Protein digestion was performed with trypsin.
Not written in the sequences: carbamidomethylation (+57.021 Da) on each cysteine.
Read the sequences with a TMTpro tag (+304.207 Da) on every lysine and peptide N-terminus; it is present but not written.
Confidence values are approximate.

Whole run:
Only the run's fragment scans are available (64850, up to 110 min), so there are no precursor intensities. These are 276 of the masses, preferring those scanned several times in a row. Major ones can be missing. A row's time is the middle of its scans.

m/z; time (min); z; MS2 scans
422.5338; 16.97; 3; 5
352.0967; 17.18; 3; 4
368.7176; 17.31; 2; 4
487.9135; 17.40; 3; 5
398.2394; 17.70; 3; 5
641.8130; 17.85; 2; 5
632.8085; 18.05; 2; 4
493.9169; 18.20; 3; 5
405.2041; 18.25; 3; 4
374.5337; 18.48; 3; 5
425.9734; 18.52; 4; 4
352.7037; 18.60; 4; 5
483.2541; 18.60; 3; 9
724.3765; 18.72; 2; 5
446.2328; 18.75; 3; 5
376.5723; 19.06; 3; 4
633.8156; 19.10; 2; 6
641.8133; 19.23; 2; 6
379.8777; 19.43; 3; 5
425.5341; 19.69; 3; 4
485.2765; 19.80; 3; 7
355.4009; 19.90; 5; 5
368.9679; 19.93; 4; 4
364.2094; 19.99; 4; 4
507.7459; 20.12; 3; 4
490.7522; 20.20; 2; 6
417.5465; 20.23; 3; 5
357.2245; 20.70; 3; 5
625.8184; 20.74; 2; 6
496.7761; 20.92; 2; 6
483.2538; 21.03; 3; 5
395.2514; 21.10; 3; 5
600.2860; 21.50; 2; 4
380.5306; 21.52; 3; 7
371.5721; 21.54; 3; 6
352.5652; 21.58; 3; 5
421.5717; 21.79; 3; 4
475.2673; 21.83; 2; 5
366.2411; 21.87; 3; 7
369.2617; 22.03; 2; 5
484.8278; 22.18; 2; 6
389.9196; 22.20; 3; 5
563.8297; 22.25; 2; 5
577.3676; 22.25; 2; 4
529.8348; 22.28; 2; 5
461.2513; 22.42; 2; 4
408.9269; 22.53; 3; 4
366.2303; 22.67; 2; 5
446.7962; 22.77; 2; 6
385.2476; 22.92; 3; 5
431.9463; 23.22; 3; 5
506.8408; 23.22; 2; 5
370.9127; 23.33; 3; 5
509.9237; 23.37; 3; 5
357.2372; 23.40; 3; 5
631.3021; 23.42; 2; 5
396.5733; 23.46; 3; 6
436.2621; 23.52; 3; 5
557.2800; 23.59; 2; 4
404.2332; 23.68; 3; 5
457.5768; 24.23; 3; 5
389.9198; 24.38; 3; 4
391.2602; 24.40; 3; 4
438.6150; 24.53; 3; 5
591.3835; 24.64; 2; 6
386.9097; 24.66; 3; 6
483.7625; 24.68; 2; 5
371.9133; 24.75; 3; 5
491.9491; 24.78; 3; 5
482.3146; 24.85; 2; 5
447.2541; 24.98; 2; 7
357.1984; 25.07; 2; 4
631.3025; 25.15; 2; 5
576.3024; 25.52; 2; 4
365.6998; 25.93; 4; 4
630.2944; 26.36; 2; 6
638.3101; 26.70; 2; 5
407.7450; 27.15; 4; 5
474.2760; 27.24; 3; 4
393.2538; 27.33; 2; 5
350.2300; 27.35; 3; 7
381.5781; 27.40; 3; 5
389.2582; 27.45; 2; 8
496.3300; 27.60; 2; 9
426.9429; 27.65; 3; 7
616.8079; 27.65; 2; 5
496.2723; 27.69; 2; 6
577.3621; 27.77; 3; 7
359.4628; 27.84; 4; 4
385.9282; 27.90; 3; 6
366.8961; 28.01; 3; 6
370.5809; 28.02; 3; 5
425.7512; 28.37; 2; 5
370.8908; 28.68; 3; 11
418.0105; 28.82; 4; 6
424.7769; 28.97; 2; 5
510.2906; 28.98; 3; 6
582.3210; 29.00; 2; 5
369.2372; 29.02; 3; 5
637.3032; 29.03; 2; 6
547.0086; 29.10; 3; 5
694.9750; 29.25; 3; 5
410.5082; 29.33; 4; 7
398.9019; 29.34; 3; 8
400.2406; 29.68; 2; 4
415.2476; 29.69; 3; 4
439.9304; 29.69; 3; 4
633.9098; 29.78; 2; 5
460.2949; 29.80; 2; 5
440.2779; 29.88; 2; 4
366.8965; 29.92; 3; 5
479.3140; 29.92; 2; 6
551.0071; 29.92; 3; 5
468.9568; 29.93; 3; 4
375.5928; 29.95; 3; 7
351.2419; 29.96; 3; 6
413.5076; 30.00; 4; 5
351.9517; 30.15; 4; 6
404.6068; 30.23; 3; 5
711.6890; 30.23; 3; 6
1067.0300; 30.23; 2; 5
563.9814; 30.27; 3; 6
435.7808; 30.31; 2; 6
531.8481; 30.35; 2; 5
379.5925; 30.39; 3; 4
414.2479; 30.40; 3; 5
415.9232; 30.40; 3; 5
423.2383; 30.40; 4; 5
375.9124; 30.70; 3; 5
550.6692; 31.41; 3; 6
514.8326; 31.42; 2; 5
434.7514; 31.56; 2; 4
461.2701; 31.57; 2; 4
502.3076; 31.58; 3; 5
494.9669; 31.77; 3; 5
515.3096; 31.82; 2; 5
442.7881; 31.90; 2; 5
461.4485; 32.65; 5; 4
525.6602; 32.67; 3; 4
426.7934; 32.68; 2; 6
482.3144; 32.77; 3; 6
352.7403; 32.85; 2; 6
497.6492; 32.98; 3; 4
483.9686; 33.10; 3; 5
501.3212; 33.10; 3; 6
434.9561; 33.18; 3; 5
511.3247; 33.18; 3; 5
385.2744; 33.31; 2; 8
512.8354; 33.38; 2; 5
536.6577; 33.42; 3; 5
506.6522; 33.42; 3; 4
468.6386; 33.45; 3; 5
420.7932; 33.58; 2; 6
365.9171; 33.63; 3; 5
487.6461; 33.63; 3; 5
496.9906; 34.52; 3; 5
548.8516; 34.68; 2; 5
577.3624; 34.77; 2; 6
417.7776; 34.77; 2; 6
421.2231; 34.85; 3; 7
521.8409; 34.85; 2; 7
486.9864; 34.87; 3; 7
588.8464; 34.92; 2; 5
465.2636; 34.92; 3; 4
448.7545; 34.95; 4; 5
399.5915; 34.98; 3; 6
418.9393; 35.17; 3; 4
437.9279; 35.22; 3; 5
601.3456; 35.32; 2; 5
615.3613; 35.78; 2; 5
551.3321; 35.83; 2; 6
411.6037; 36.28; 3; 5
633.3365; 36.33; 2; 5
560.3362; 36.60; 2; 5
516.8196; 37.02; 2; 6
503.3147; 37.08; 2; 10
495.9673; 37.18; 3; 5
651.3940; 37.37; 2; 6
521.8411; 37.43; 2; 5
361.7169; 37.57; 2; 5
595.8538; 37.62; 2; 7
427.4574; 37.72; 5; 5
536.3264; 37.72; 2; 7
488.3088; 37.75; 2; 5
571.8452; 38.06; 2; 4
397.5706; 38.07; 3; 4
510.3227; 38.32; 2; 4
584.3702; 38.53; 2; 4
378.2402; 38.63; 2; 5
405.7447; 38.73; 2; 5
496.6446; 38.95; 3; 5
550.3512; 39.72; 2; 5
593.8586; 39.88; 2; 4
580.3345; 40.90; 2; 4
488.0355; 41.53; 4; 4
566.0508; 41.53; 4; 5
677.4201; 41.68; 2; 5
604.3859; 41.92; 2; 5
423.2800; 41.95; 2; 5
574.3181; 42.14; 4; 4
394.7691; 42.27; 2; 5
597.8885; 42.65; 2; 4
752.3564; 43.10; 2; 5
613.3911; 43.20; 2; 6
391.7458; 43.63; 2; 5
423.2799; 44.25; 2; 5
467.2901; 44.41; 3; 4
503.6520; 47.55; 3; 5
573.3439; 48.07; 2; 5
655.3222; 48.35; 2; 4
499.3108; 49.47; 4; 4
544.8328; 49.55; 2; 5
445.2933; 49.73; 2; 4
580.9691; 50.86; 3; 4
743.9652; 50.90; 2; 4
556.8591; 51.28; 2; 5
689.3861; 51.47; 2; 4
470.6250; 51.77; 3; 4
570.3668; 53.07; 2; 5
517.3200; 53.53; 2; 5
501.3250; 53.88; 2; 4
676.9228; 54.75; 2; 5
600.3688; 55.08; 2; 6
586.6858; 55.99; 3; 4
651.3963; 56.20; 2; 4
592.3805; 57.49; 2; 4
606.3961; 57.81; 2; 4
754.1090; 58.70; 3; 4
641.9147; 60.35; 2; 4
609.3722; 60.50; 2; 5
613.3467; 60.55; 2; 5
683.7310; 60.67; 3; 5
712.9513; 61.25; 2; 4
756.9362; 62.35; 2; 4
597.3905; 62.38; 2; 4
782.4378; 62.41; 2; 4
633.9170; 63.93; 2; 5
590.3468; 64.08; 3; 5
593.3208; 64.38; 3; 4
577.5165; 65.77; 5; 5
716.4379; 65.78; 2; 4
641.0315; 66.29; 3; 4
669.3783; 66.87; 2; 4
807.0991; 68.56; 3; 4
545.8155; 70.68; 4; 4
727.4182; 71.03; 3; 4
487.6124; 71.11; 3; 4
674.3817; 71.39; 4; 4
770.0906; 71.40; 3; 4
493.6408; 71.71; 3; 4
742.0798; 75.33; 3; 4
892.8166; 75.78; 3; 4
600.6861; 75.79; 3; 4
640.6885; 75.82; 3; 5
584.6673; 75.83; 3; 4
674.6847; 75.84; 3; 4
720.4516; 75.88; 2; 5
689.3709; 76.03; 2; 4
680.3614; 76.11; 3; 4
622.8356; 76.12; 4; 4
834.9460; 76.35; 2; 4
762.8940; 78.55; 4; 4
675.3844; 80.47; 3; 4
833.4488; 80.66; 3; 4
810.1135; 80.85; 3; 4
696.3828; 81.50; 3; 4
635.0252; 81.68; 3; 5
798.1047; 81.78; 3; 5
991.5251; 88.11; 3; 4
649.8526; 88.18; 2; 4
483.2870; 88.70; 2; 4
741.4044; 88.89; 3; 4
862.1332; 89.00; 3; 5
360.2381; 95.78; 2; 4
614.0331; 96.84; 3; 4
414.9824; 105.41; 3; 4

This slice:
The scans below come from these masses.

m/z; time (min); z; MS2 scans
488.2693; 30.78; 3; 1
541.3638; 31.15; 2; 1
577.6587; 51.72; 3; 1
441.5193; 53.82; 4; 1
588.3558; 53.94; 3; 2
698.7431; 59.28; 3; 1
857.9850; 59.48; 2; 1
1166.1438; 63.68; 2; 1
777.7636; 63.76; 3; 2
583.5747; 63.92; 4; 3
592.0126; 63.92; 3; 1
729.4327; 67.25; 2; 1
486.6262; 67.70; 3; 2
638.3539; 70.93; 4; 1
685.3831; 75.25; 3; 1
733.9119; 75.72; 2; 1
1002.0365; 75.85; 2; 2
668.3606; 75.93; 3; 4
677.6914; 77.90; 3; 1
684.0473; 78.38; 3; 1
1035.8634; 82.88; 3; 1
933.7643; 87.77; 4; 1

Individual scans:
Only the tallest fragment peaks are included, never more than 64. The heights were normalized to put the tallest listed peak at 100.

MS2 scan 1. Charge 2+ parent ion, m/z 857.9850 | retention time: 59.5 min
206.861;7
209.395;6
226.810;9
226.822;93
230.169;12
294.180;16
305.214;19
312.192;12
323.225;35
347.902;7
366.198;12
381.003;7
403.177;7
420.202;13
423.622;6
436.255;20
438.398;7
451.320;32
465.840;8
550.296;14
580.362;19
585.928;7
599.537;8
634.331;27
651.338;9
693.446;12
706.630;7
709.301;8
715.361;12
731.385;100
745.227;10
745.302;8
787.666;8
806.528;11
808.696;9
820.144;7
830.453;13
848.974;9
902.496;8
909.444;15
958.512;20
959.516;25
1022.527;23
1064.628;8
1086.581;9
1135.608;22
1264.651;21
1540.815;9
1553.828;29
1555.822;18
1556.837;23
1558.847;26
Fragment ions: y1+ +K = 451.320, y2+ +E = 580.362, y3+ +I = 693.446, y4+ +L = 806.528, y7+ +SGN = 1064.628, b1+ +M = 436.255, b2+ +N = 550.296, b3+ +T = 651.338, b6+ +SGN = 909.444, b7+ +L = 1022.527, b8+ +I = 1135.608, b9+ +E = 1264.651, p-H2O++ = 848.974, whole tag = 305.214
Best hit: MNTSGNLIEK
Confidence: 99%

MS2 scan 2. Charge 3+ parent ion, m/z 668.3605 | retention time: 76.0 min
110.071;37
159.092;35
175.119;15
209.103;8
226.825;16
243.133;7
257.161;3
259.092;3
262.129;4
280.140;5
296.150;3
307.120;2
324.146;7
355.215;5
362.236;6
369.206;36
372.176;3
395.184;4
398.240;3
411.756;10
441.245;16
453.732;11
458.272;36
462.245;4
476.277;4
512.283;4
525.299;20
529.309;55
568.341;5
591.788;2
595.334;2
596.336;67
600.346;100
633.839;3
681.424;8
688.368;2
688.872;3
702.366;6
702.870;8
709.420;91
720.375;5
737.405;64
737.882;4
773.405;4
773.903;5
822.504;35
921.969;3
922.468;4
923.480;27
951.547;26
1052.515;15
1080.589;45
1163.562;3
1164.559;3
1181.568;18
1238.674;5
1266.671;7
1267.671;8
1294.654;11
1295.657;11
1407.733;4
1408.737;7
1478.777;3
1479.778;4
Fragment ions: y1+ +R = 175.119, y4+ +PSV = 458.272, y5+ +A = 529.309, y6+ +A = 600.346, y7+ +H = 737.405, y7++ = 369.206, y8+ +W = 923.480, y8++ = 462.245, y10+ +EE = 1181.568, y11+ +L = 1294.654, y12+ +L = 1407.733, y13+ +A = 1478.777, b1+ +G = 362.236, b2+ +Y = 525.299, b3+ +A = 596.336, b4+ +L = 709.420, b5+ +L = 822.504, b6+ +E = 951.547, b7+ +E = 1080.589, b8+ +W = 1266.671, b9++ +H = 702.366, b10++ +A = 737.882, b11++ +A = 773.405, y2-NH3+ = 257.161, y4-NH3+ = 441.245, y5-NH3+ = 512.283, y7-NH3+ = 720.375, y8-NH3++ = 453.732, y10-H2O+ = 1163.562, a3+ = 568.341, a4+ = 681.424, a8+ = 1238.674, int HA = 209.103, int LE = 243.133, int EE = 259.092, int HAA = 280.140, int WH-CO = 296.150, int WH = 324.146, int LEE = 372.176, int WHA = 395.184, imm. H = 110.071, imm. W = 159.092, b9++ isotope = 702.870, b11++ isotope = 773.903, y10-H2O+ isotope = 1164.559, b8+ isotope = 1267.671, y11+ isotope = 1295.657, y13+ isotope = 1479.778
Best hit: GYALLEEWHAAPSVR
Confidence: 99%

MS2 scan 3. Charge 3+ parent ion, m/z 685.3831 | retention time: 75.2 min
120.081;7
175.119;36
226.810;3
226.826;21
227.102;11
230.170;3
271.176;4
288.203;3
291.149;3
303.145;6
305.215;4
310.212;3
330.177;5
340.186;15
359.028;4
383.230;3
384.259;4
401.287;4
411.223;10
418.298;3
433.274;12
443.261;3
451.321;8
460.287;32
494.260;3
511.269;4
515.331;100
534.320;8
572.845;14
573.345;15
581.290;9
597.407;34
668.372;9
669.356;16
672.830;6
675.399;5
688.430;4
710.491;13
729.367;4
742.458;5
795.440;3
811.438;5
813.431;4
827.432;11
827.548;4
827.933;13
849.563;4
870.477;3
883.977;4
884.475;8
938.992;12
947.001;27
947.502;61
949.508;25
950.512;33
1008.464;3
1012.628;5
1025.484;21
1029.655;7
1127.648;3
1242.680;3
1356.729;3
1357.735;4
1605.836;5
Fragment ions: y1+ +R = 175.119, y2+ +I = 288.203, y3+ +L = 401.287, y5+ +PV = 597.407, y6+ +I = 710.491, y8+ +YR = 1029.655, y8++ = 515.331, y9++ +D = 572.845, y13++ = 811.438, b1+ +Q = 433.274, b2+ +T = 534.320, b6+ = 1025.484, b8++ +YR = 672.830, b9++ +I = 729.367, b11++ +PV = 827.432, b12++ +L = 883.977, y2-NH3+ = 271.176, y3-NH3+ = 384.259, y7-NH3+ = 849.563, y8-NH3+ = 1012.628, y9-NH3+ = 1127.648, y10-NH3+ = 1242.680, y11-NH3+ = 1356.729, b6-NH3+ = 1008.464, int IPV = 310.212, imm. F = 120.081, whole tag = 305.215, y9++ isotope = 573.345, b11++ isotope = 827.933, b12++ isotope = 884.475, y11-NH3+ isotope = 1357.735
Best hit: QTFNDDYRIPVLIR
Confidence: 99%

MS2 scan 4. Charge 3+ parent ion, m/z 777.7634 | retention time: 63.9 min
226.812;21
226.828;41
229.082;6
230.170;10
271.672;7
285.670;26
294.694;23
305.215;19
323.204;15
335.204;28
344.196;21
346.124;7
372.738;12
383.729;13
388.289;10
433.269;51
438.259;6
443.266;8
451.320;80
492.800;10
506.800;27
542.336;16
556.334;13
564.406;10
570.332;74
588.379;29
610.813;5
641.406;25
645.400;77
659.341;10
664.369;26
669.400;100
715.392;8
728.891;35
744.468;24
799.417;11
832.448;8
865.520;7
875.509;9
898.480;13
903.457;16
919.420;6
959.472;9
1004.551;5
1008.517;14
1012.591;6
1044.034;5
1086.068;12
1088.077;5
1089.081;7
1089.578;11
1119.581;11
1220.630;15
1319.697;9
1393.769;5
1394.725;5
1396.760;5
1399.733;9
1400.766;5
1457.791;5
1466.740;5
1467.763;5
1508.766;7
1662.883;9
Fragment ions: y1+ +K = 451.320, y2+ +H = 588.379, y2++ = 294.694, y3+ +G = 645.400, y3++ = 323.204, y4+ +V = 744.468, y4++ = 372.738, y5+ +M = 875.509, y5++ = 438.259, y6+ +E = 1004.551, y7+ +D = 1119.581, y8+ +T = 1220.630, y8++ = 610.813, y9+ +V = 1319.697, y12+ +PVF = 1662.883, b1+ +Q = 433.269, b2+ +H = 570.332, b2++ = 285.670, b3+ +V = 669.400, b3++ = 335.204, b4++ +P = 383.729, b5+ +V = 865.520, b6+ +F = 1012.591, b6++ = 506.800, b7++ +V = 556.334, b9++ +TD = 664.369, b10++ +E = 728.891, a2+ = 542.336, a3+ = 641.406, int PVF = 344.196, int TDE = 346.124, int VPVF = 443.266, int PVFVTD = 659.341, whole tag = 305.215
Best hit: QHVPVFVTDEMVGHK
Confidence: 99%

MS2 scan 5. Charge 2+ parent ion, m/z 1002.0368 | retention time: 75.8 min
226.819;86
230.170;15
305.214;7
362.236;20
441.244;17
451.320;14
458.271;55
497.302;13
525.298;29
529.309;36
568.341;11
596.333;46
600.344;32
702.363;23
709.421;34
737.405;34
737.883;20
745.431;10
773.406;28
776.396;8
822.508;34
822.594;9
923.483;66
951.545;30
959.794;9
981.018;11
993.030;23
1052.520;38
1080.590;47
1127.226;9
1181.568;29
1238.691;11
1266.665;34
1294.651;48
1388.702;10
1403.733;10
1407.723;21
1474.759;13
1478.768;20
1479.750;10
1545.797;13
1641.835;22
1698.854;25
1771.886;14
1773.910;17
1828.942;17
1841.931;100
Same neutral mass as scan 2, at another charge and at about the same time. The peaks in common include scan 2's y5+, y6+, y7+, y8+, y10+, y11+, y12+ and y13+.
Fragment ions: y4+ = 458.271, y5+ +A = 529.309, y6+ +A = 600.344, y7+ +H = 737.405, y8+ +W = 923.483, y9+ +E = 1052.520, y10+ +E = 1181.568, y11+ +L = 1294.651, y12+ +L = 1407.723, y13+ +A = 1478.768, y14+ +Y = 1641.835, b1+ +G = 362.236, b2+ +Y = 525.298, b3+ +A = 596.333, b4+ +L = 709.421, b5+ +L = 822.508, b6+ +E = 951.545, b7+ +E = 1080.590, b8+ +W = 1266.665, b9+ +H = 1403.733, b9++ = 702.363, b10+ +A = 1474.759, b10++ = 737.883, b11+ +A = 1545.797, b11++ = 773.406, b14+ +PSV = 1828.942, y4-NH3+ = 441.244, a2+ = 497.302, a3+ = 568.341, p-H2O++ = 993.030, whole tag = 305.214
Best hit: GYALLEEWHAAPSVR
Confidence: 99%

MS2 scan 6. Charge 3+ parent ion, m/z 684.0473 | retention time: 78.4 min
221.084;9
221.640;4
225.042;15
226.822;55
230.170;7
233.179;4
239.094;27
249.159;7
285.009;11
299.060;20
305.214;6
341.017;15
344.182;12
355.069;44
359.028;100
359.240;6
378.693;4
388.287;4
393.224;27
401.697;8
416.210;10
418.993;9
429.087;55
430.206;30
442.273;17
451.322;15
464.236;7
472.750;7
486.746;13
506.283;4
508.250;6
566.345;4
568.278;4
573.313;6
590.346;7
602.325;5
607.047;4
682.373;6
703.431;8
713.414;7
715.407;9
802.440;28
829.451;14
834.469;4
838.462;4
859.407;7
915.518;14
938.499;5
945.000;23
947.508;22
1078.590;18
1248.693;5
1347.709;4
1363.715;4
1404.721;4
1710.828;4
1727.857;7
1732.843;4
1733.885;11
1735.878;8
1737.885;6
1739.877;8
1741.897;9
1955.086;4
Fragment ions: y3+ +FAR = 393.224, y4+ +D = 508.250, y8+ = 1347.709, b3+ +GEV = 590.346, b4+ +L = 703.431, b5+ +M = 834.469, b9++ = 829.451, whole tag = 305.214
Best hit: GEVLMFKEDFAR
Confidence: 90%

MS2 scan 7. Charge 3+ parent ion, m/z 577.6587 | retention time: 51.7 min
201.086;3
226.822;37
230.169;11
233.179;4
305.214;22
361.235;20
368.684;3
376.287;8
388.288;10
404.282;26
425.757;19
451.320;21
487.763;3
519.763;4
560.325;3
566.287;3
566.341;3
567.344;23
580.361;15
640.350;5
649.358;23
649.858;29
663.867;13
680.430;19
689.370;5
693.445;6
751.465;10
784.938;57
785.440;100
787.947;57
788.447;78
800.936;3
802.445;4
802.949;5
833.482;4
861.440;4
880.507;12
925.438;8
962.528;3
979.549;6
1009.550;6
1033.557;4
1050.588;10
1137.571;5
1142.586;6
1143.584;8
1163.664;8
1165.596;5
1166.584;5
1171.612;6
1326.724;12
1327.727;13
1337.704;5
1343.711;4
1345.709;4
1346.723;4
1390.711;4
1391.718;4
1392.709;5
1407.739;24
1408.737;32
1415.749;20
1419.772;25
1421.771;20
Against scan 1, the neutral mass is about 16.00 Da heavier. The peaks in common include that scan's y1+, y2+ and y3+. Shifted by that mass: scan 1's b2+ to 566.287, b6+ to 925.438.
Fragment ions: y1+ +K = 451.320, y2+ +E = 580.361, y3+ +I = 693.445, y9++ = 640.350, b2+ +M(+15.99)N = 566.287, b6+ = 925.438, b6-CH4SO+ = 861.440, whole tag = 305.214
Best hit: M(+15.99)NTSGNLIEK
Confidence: 90%

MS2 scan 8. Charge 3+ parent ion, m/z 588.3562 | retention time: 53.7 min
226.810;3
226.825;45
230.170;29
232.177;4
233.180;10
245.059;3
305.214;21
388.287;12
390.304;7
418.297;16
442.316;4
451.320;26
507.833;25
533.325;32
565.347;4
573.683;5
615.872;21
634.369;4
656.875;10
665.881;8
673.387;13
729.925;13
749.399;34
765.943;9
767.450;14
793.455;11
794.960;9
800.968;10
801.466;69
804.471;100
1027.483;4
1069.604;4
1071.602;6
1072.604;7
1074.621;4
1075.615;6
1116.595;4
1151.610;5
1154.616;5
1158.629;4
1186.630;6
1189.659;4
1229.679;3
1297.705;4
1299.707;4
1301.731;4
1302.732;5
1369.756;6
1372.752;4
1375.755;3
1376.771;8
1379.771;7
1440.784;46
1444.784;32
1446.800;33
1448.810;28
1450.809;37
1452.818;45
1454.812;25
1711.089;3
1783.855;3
Fragment ions: y1+ +K = 451.320, y2++ +K = 442.316, y3++ +M = 507.833, y4++ +D = 565.347, y5++ +T = 615.872, y6++ +D = 673.387, b1+ +L = 418.297, b2+ +D = 533.325, b3+ +T = 634.369, b4+ +D = 749.399, b6++ +MK = 656.875, a1+ = 390.304, whole tag = 305.214
Best hit: LDTDMKK
Confidence: 99%

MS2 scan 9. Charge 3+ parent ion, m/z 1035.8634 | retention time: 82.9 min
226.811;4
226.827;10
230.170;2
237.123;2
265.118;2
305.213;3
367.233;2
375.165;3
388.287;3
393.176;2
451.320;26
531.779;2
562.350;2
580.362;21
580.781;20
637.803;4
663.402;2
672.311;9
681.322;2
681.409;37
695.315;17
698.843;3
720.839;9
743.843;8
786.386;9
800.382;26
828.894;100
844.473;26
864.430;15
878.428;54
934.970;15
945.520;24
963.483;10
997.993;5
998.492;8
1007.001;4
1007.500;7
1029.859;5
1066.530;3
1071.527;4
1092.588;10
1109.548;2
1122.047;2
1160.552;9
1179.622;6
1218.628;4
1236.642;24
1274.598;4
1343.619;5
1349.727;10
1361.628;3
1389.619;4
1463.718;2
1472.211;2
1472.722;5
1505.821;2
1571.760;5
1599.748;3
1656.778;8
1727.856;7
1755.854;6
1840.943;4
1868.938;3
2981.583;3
Fragment ions: y1+ +K = 451.320, y2+ +E = 580.362, y3+ +T = 681.409, y4+ +Y = 844.473, y5+ +T = 945.520, y6+ +F = 1092.588, y7+ +S = 1179.622, y8+ +G = 1236.642, y9+ +I = 1349.727, y11+ +GV = 1505.821, b6+ = 1160.552, b6++ = 580.781, b7+ +N = 1274.598, b7++ = 637.803, y2-H2O+ = 562.350, y3-H2O+ = 663.402, y8-H2O+ = 1218.628, b15-NH3++ = 997.993, b16-NH3++ = 1071.527, b17-NH3++ = 1122.047, int PLGV = 367.233, int GSFT = 393.176, whole tag = 305.213, b15-NH3++ isotope = 998.492
Best hit: YRYEQ(+0.98)DNNPLGVIGSFTYTEK isolated at M+2
Confidence: 90%

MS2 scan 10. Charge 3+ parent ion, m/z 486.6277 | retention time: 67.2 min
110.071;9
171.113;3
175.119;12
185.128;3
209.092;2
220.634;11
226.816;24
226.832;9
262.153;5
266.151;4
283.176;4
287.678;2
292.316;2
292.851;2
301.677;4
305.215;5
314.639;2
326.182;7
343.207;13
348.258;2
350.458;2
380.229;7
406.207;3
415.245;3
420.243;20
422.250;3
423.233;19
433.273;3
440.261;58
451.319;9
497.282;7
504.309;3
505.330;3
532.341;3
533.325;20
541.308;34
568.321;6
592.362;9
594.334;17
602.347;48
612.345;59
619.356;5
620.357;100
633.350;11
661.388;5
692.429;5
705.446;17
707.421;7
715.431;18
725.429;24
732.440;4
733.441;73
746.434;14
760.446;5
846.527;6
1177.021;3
Fragment ions: y1+ +R = 175.119, y3+ +PA = 343.207, y4+ +P = 440.261, y4++ = 220.634, y5+ +T = 541.308, y6+ +A = 612.345, y7+ +I = 725.429, b1+ +D = 420.243, b2+ +L = 533.325, b3+ +S = 620.357, b4+ +I = 733.441, b5+ +I = 846.527, y3-NH3+ = 326.182, y4-H2O+ = 422.250, y4-NH3+ = 423.233, y5-H2O++ = 262.153, y6-H2O+ = 594.334, y7-H2O+ = 707.421, b3-H2O+ = 602.347, b4-H2O+ = 715.431, a2+ = 505.330, a3+ = 592.362, a4+ = 705.446, int IA = 185.128, int PPA = 266.151, whole tag = 305.215
Best hit: DLSIIATPPAR
Confidence: 99%

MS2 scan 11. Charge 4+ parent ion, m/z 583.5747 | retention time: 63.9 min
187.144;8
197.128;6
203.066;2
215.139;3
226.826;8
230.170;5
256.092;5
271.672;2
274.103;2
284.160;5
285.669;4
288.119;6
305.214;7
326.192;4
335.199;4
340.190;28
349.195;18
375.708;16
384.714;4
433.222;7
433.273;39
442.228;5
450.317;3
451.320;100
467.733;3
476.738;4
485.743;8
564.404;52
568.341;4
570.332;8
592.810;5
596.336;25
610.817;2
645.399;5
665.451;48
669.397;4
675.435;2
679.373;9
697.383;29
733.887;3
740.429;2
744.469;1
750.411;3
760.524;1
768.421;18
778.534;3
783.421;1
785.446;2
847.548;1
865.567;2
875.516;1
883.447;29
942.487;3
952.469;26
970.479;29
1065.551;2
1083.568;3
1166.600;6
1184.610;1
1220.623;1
The same neutral mass as scan 4, at another charge and at about the same time. Shared peaks include that scan's b2++, b3+, y1+, y3+, y4+, y5+, y8+ and y8++.
Fragment ions: y1+ +K = 451.320, y3+ +GH = 645.399, y4+ +V = 744.469, y5+ +M = 875.516, y8+ +TDE = 1220.623, y8++ = 610.817, y10++ +FV = 733.887, y11++ +V = 783.421, b1+ +Q = 433.273, b2+ +H = 570.332, b2++ = 285.669, b3+ +V = 669.397, whole tag = 305.214
Best hit: QHVPVFVTDEMVGHK
Confidence: 99%

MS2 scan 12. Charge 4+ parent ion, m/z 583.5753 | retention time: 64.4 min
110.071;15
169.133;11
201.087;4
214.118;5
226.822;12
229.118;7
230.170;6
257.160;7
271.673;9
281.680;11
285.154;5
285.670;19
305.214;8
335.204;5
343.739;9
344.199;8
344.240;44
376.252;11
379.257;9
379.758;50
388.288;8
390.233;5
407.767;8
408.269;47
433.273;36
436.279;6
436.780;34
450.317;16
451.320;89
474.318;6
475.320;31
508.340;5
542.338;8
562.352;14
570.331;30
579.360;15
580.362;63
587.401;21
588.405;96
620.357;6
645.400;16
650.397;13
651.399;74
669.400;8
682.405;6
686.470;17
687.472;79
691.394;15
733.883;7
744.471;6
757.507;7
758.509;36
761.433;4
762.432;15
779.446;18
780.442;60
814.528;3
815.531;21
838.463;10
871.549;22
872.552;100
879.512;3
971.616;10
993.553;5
Same precursor as scan 11 and at about the same time. Recurring here: scan 11's b1+, b2+, b2++, b3+, y1+, y3+, y4+ and y10++.
Fragment ions: y1+ +K = 451.320, y3+ +GH = 645.400, y4+ +V = 744.471, y10++ = 733.883, b1+ +Q = 433.273, b2+ +H = 570.331, b2++ = 285.670, b3+ +V = 669.400, b3++ = 335.204, a2+ = 542.338, int PVF = 344.199, imm. H = 110.071, whole tag = 305.214
Best hit: QHVPVFVTDEMVGHK
Confidence: 99%
Likely also present: DTVAFMPSSGK, 3+, precursor 583.32. Ions: y2+ = 508.340, b3+ = 620.357, y4+ = 682.405, b4+ = 691.394, b5+ = 838.463

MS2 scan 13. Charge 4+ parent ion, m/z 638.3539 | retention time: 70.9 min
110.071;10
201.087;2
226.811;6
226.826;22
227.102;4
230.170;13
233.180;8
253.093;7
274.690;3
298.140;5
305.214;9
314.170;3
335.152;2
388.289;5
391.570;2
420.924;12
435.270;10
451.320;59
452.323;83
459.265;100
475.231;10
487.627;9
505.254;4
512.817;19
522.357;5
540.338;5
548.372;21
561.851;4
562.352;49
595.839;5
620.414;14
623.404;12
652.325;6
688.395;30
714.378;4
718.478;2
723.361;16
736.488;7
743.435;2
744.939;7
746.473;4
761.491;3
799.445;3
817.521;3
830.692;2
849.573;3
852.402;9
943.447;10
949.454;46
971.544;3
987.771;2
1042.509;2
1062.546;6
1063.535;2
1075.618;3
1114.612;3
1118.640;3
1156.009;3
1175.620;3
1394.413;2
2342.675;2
Fragment ions: y2+ +CR = 335.152, y4+ +AV = 505.254, y5+ +F = 652.325, y6+ +A = 723.361, y7+ +E = 852.402, y8+ +P = 949.454, y8++ = 475.231, y9+ +L = 1062.546, y10+ +I = 1175.620, b4++ = 512.817, b5++ +V = 562.352, b6+++ +H = 420.924, b7++ +D = 688.395, b7+++ = 459.265, b8++ +I = 744.939, int EA = 201.087, int PE = 227.102, int HD = 253.093, int PEA = 298.140, imm. H = 110.071, whole tag = 305.214
Best hit: KGETVHDILPEAFAVCR
Confidence: 99%

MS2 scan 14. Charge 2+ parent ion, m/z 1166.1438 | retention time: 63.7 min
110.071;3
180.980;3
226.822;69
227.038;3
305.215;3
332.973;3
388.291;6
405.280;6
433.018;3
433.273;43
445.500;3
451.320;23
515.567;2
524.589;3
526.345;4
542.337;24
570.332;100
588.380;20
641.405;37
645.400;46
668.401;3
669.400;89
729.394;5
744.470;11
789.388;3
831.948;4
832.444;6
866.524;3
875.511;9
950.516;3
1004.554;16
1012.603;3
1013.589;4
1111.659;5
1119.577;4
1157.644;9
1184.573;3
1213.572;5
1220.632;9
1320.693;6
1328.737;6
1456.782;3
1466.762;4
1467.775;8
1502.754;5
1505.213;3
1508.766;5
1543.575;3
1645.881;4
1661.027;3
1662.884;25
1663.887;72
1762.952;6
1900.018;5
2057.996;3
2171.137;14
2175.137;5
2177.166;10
The same neutral mass as scan 12, in a different charge state. Recurring here: that scan's b1+, b2+, b3+, y1+, y3+ and y4+.
Fragment ions: y1+ +K = 451.320, y2+ +H = 588.380, y3+ +G = 645.400, y4+ +V = 744.470, y5+ +M = 875.511, y6+ +E = 1004.554, y7+ +D = 1119.577, y8+ +T = 1220.632, y10+ +FV = 1466.762, y12+ +PV = 1662.884, y12++ = 831.948, b1+ +Q = 433.273, b2+ +H = 570.332, b3+ +V = 669.400, b7+ = 1111.659, b10+ +TDE = 1456.782, a1+ = 405.280, a2+ = 542.337, a3+ = 641.405, imm. H = 110.071, whole tag = 305.215, y12++ isotope = 832.444
Best hit: QHVPVFVTDEMVGHK
Confidence: 99%

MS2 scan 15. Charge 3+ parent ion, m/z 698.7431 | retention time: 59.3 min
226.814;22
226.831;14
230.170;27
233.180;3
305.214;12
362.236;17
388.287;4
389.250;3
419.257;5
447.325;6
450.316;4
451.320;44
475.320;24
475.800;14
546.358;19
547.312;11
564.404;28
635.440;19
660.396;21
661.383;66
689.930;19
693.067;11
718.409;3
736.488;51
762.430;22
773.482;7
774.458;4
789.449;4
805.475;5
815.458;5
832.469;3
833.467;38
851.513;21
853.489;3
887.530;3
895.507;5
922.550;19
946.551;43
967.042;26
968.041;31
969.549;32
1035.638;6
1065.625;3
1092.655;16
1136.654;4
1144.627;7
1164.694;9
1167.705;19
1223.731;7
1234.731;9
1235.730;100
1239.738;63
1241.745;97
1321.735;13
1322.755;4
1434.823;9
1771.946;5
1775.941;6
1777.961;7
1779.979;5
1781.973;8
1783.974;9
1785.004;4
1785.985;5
Fragment ions: y3+ +TLR = 389.250, y5++ +KE = 475.800, y6+ +D = 1065.625, y7+ +A = 1136.654, y9+ +NA = 1321.735, y10+ +L = 1434.823, y11++ +L = 774.458, b1+ +N = 419.257, b3+ +GA = 547.312, b4+ +L = 660.396, b5+ +L = 773.482, b6+ +N = 887.530, b9+ +AAD = 1144.627, b11++ +KE = 853.489, b12-NH3++ = 895.507, p-NH3+++ = 693.067, whole tag = 305.214
Best hit: NGALLNAADKETLR
Confidence: 99%
Likely also present: GLADTALK, 2+, precursor 698.94. Ions: y1+ = 451.320, b2+ = 475.320, b3+ = 546.358, y2+ = 564.404, y3+ = 635.440, b4+ = 661.383, y4+ = 736.488, b5+ = 762.430, b6+ = 833.467, y5+ = 851.513, y6+ = 922.550, b7+ = 946.551, y7+ = 1035.638

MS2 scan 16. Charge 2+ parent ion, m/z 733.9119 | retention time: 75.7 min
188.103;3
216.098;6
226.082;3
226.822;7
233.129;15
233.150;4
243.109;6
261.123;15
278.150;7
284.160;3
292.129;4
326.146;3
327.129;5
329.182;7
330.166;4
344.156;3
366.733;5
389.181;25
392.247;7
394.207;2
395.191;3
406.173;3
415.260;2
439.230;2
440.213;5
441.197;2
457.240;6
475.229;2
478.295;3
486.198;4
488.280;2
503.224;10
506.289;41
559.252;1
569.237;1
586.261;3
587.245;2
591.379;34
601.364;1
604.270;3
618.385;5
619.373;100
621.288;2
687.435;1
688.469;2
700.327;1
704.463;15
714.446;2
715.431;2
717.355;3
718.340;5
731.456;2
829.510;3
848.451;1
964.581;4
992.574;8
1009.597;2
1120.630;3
Fragment ions: y2+ +TL = 233.150, y7+ = 848.451, b1+ +S = 392.247, b2+ +N = 506.289, b3+ +I = 619.373, b5+ +LP = 829.510, b6+ +Y = 992.574, b7+ +Q = 1120.630, y3-H2O+ = 329.182, y3-NH3+ = 330.166, y4-H2O+ = 457.240, y5-NH3+ = 621.288, y6-H2O+ = 717.355, y6-NH3+ = 718.340, b2-H2O+ = 488.280, b3-H2O+ = 601.364, b4-H2O+ = 714.446, b4-NH3+ = 715.431, a2+ = 478.295, a3+ = 591.379, a6+ = 964.581, int NT-CO = 188.103, int NT = 216.098, int PY-CO = 233.129, int QN = 243.109, int PY = 261.123, int YQ = 292.129, int QNT-H2O = 326.146, int QNT = 344.156, int PYQ = 389.181, int YQN = 406.173, int PYQN = 503.224, int PYQNT = 604.270
Best hit: SNILPYQNTL
Confidence: 99%

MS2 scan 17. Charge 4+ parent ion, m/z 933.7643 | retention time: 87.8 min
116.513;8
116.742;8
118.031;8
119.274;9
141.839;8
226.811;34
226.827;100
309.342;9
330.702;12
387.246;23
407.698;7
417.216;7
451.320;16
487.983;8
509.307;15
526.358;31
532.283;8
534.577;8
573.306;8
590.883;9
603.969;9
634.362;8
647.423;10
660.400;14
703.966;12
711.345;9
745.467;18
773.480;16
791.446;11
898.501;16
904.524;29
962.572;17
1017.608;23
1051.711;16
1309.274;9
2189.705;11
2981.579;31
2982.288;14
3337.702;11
Fragment ions: y1+ +K = 451.320, y4+ +PAK = 1051.711, y4++ = 526.358, y5++ +E = 590.883, y6++ +L = 647.423, y7++ +I = 703.966, y11++ = 962.572, b3+ +QQV = 660.400, b4+ +L = 773.480, b5+ +M = 904.524, b6+ +I = 1017.608
Best hit: QQVLMILESEGM(+15.99)EPYEQILEPAKK
Confidence: 90%

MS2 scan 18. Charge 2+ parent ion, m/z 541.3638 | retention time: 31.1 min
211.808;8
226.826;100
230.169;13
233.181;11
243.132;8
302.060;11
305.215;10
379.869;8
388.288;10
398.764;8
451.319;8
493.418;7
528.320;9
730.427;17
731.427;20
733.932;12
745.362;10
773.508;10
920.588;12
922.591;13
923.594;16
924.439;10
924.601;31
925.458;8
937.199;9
Fragment ions: none
Best hit: no peptide assigned

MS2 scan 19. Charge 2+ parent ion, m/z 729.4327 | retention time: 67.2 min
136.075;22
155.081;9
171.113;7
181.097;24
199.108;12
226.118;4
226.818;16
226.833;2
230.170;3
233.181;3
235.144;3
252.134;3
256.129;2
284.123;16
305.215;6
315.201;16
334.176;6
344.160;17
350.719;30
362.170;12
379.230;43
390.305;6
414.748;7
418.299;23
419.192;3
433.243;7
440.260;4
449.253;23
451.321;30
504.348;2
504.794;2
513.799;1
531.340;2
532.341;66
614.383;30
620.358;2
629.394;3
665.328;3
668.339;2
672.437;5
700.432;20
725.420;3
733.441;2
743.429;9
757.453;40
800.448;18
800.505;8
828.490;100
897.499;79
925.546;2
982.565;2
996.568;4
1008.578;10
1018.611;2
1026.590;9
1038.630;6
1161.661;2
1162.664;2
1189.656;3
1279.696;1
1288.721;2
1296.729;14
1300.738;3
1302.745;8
Same neutral mass as scan 10, in a different charge state and at about the same time. Recurring here: scan 10's b3+, b4+ and y4+.
Fragment ions: y4+ = 440.260, y9+ = 925.546, y10+ +L = 1038.630, b3+ +DLS = 620.358, b4+ +I = 733.441, b7+ +IAT = 1018.611, whole tag = 305.215
Best hit: DLSIIATPPAR
Confidence: 90%
Likely also present: INPAGAPTYVPGEYK, 3+, precursor 729.08. Ions: y1+ = 451.321, b2+ = 532.341, y2+ = 614.383, b3+ = 629.394, b4+ = 700.432, y3+ = 743.429, b5+ = 757.453, y4+ = 800.448, b6+ = 828.490, y5+ = 897.499, y6+ = 996.568, b8+ = 1026.590, b9+ = 1189.656, b10+ = 1288.721

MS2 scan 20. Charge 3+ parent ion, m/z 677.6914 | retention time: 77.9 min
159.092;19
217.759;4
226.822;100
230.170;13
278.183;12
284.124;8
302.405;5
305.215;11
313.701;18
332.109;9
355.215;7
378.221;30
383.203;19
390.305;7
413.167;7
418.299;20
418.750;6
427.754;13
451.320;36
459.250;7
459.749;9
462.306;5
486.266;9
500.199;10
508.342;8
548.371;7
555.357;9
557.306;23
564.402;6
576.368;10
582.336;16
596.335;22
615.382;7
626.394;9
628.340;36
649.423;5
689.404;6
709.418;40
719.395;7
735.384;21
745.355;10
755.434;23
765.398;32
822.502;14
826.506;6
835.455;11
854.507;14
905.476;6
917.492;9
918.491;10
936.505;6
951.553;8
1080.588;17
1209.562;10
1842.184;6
Against scan 2, the neutral mass is about 27.99 Da heavier. Recurring here: that scan's b3+, b4+, b5+, b6+ and b7+. Moved by the same mass, divided by the ion's charge: that scan's y4+ to 486.266, y5+ to 557.306, y6+ to 628.340, y7+ to 765.398, y7++ to 383.203.
Fragment ions: y4+ = 486.266, y5+ +A = 557.306, y6+ +A = 628.340, y7+ +H = 765.398, y7++ = 383.203, y10+ +EEW = 1209.562, b3+ +GYA = 596.335, b4+ +L = 709.418, b5+ +L = 822.502, b6+ +E = 951.553, b7+ +E = 1080.588, int APS(+27.99) = 284.124, imm. W = 159.092, whole tag = 305.215
Best hit: GYALLEEWHAAPS(+27.99)VR
Confidence: 85%

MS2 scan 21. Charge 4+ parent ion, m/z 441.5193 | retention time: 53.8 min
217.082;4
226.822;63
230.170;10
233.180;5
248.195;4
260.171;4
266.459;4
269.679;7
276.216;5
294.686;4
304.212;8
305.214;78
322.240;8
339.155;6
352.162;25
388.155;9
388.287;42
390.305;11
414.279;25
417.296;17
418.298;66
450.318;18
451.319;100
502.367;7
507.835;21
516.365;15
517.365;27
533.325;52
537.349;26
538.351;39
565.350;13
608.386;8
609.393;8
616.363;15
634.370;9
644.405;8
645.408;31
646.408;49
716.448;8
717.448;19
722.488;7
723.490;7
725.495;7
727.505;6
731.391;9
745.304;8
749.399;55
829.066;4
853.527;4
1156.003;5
The same neutral mass as scan 8, in a different charge state and at about the same time. Shared peaks include scan 8's b1+, b2+, b3+, b4+, y1+, y3++ and y4++.
Fragment ions: y1+ +K = 451.319, y3++ +MK = 507.835, y4++ +D = 565.350, b1+ +L = 418.298, b2+ +D = 533.325, b3+ +T = 634.370, b4+ +D = 749.399, b3-H2O+ = 616.363, b4-H2O+ = 731.391, a1+ = 390.305, whole tag = 305.214
Best hit: LDTDMKK
Confidence: 99%

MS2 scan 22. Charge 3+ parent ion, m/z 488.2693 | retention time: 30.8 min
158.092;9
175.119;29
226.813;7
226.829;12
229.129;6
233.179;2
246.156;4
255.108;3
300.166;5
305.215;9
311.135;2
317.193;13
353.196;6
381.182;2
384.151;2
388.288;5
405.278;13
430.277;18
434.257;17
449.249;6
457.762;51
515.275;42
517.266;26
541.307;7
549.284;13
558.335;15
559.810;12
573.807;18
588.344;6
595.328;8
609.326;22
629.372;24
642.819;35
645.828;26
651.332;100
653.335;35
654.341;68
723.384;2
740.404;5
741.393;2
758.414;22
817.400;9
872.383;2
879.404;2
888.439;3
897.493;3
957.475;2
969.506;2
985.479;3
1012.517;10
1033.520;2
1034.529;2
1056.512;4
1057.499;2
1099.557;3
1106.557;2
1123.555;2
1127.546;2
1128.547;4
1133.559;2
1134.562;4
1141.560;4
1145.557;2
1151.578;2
Fragment ions: y1+ +R = 175.119, y2+ +A = 246.156, y3+ +A = 317.193, y4+ +L = 430.277, y5+ +Q = 558.335, y6+ +A = 629.372, y7+ +E = 758.414, y8++ +R = 457.762, y9++ +D = 515.275, b1+ +E = 434.257, b2+ +D = 549.284, b3++ +R = 353.196, b6+ +EAQ = 1033.520, b6++ = 517.266, b7++ +L = 573.807, b8++ +A = 609.326, y1-NH3+ = 158.092, y2-NH3+ = 229.129, y3-NH3+ = 300.166, y5-NH3+ = 541.307, y7-H2O+ = 740.404, y7-NH3+ = 741.393, y8-NH3+ = 897.493, y8-NH3++ = 449.249, y9-NH3+ = 1012.517, b4-NH3+ = 817.400, b5-NH3+ = 888.439, whole tag = 305.215, b6+ isotope = 1034.529
Best hit: EDREAQLAAR
Confidence: 99%

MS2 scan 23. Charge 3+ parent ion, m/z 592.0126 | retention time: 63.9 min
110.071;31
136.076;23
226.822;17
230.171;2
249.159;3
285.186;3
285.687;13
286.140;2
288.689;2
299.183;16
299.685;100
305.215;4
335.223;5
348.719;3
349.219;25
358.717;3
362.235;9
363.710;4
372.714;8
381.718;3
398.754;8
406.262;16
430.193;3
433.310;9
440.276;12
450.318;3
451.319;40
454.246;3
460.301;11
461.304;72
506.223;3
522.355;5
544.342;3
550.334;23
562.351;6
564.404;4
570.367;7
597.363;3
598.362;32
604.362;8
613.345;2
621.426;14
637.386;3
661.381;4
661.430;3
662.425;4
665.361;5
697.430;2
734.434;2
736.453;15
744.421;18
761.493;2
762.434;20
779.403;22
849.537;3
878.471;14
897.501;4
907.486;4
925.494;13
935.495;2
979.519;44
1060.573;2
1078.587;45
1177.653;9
Fragment ions: y1+ +K = 451.319, y2+ +I = 564.404, y3+ +G = 621.426, y4+ +D = 736.453, y5+ +I = 849.537, b1+ +T = 406.262, b3+ +PT = 604.362, b4+ +G = 661.381, b5+ +T = 762.434, b6+ +Y = 925.494, y1-H2O+ = 433.310, b5-H2O+ = 744.421, b6-H2O+ = 907.486, a5+ = 734.434, a6+ = 897.501, int IDG = 286.140, imm. Y = 136.076, whole tag = 305.215
Best hit: TPTGTYIDGIK
Confidence: 99%

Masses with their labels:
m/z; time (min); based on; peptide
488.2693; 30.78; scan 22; EDREAQLAAR
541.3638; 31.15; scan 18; unknown
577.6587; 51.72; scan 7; M(+15.99)NTSGNLIEK
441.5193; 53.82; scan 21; LDTDMKK
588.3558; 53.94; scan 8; LDTDMKK
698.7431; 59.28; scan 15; NGALLNAADKETLR
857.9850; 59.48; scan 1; MNTSGNLIEK
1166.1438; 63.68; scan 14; QHVPVFVTDEMVGHK
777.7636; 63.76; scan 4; QHVPVFVTDEMVGHK
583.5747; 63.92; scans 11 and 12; QHVPVFVTDEMVGHK
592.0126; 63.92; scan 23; TPTGTYIDGIK
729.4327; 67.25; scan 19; DLSIIATPPAR
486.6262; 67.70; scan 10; DLSIIATPPAR
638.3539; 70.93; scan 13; KGETVHDILPEAFAVCR
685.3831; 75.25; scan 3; QTFNDDYRIPVLIR
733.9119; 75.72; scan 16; SNILPYQNTL
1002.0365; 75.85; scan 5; GYALLEEWHAAPSVR
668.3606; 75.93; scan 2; GYALLEEWHAAPSVR
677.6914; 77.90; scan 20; GYALLEEWHAAPS(+27.99)VR
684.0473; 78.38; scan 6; GEVLMFKEDFAR
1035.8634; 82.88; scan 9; YRYEQ(+0.98)DNNPLGVIGSFTYTEK isolated at M+2
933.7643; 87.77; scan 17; QQVLMILESEGM(+15.99)EPYEQILEPAKK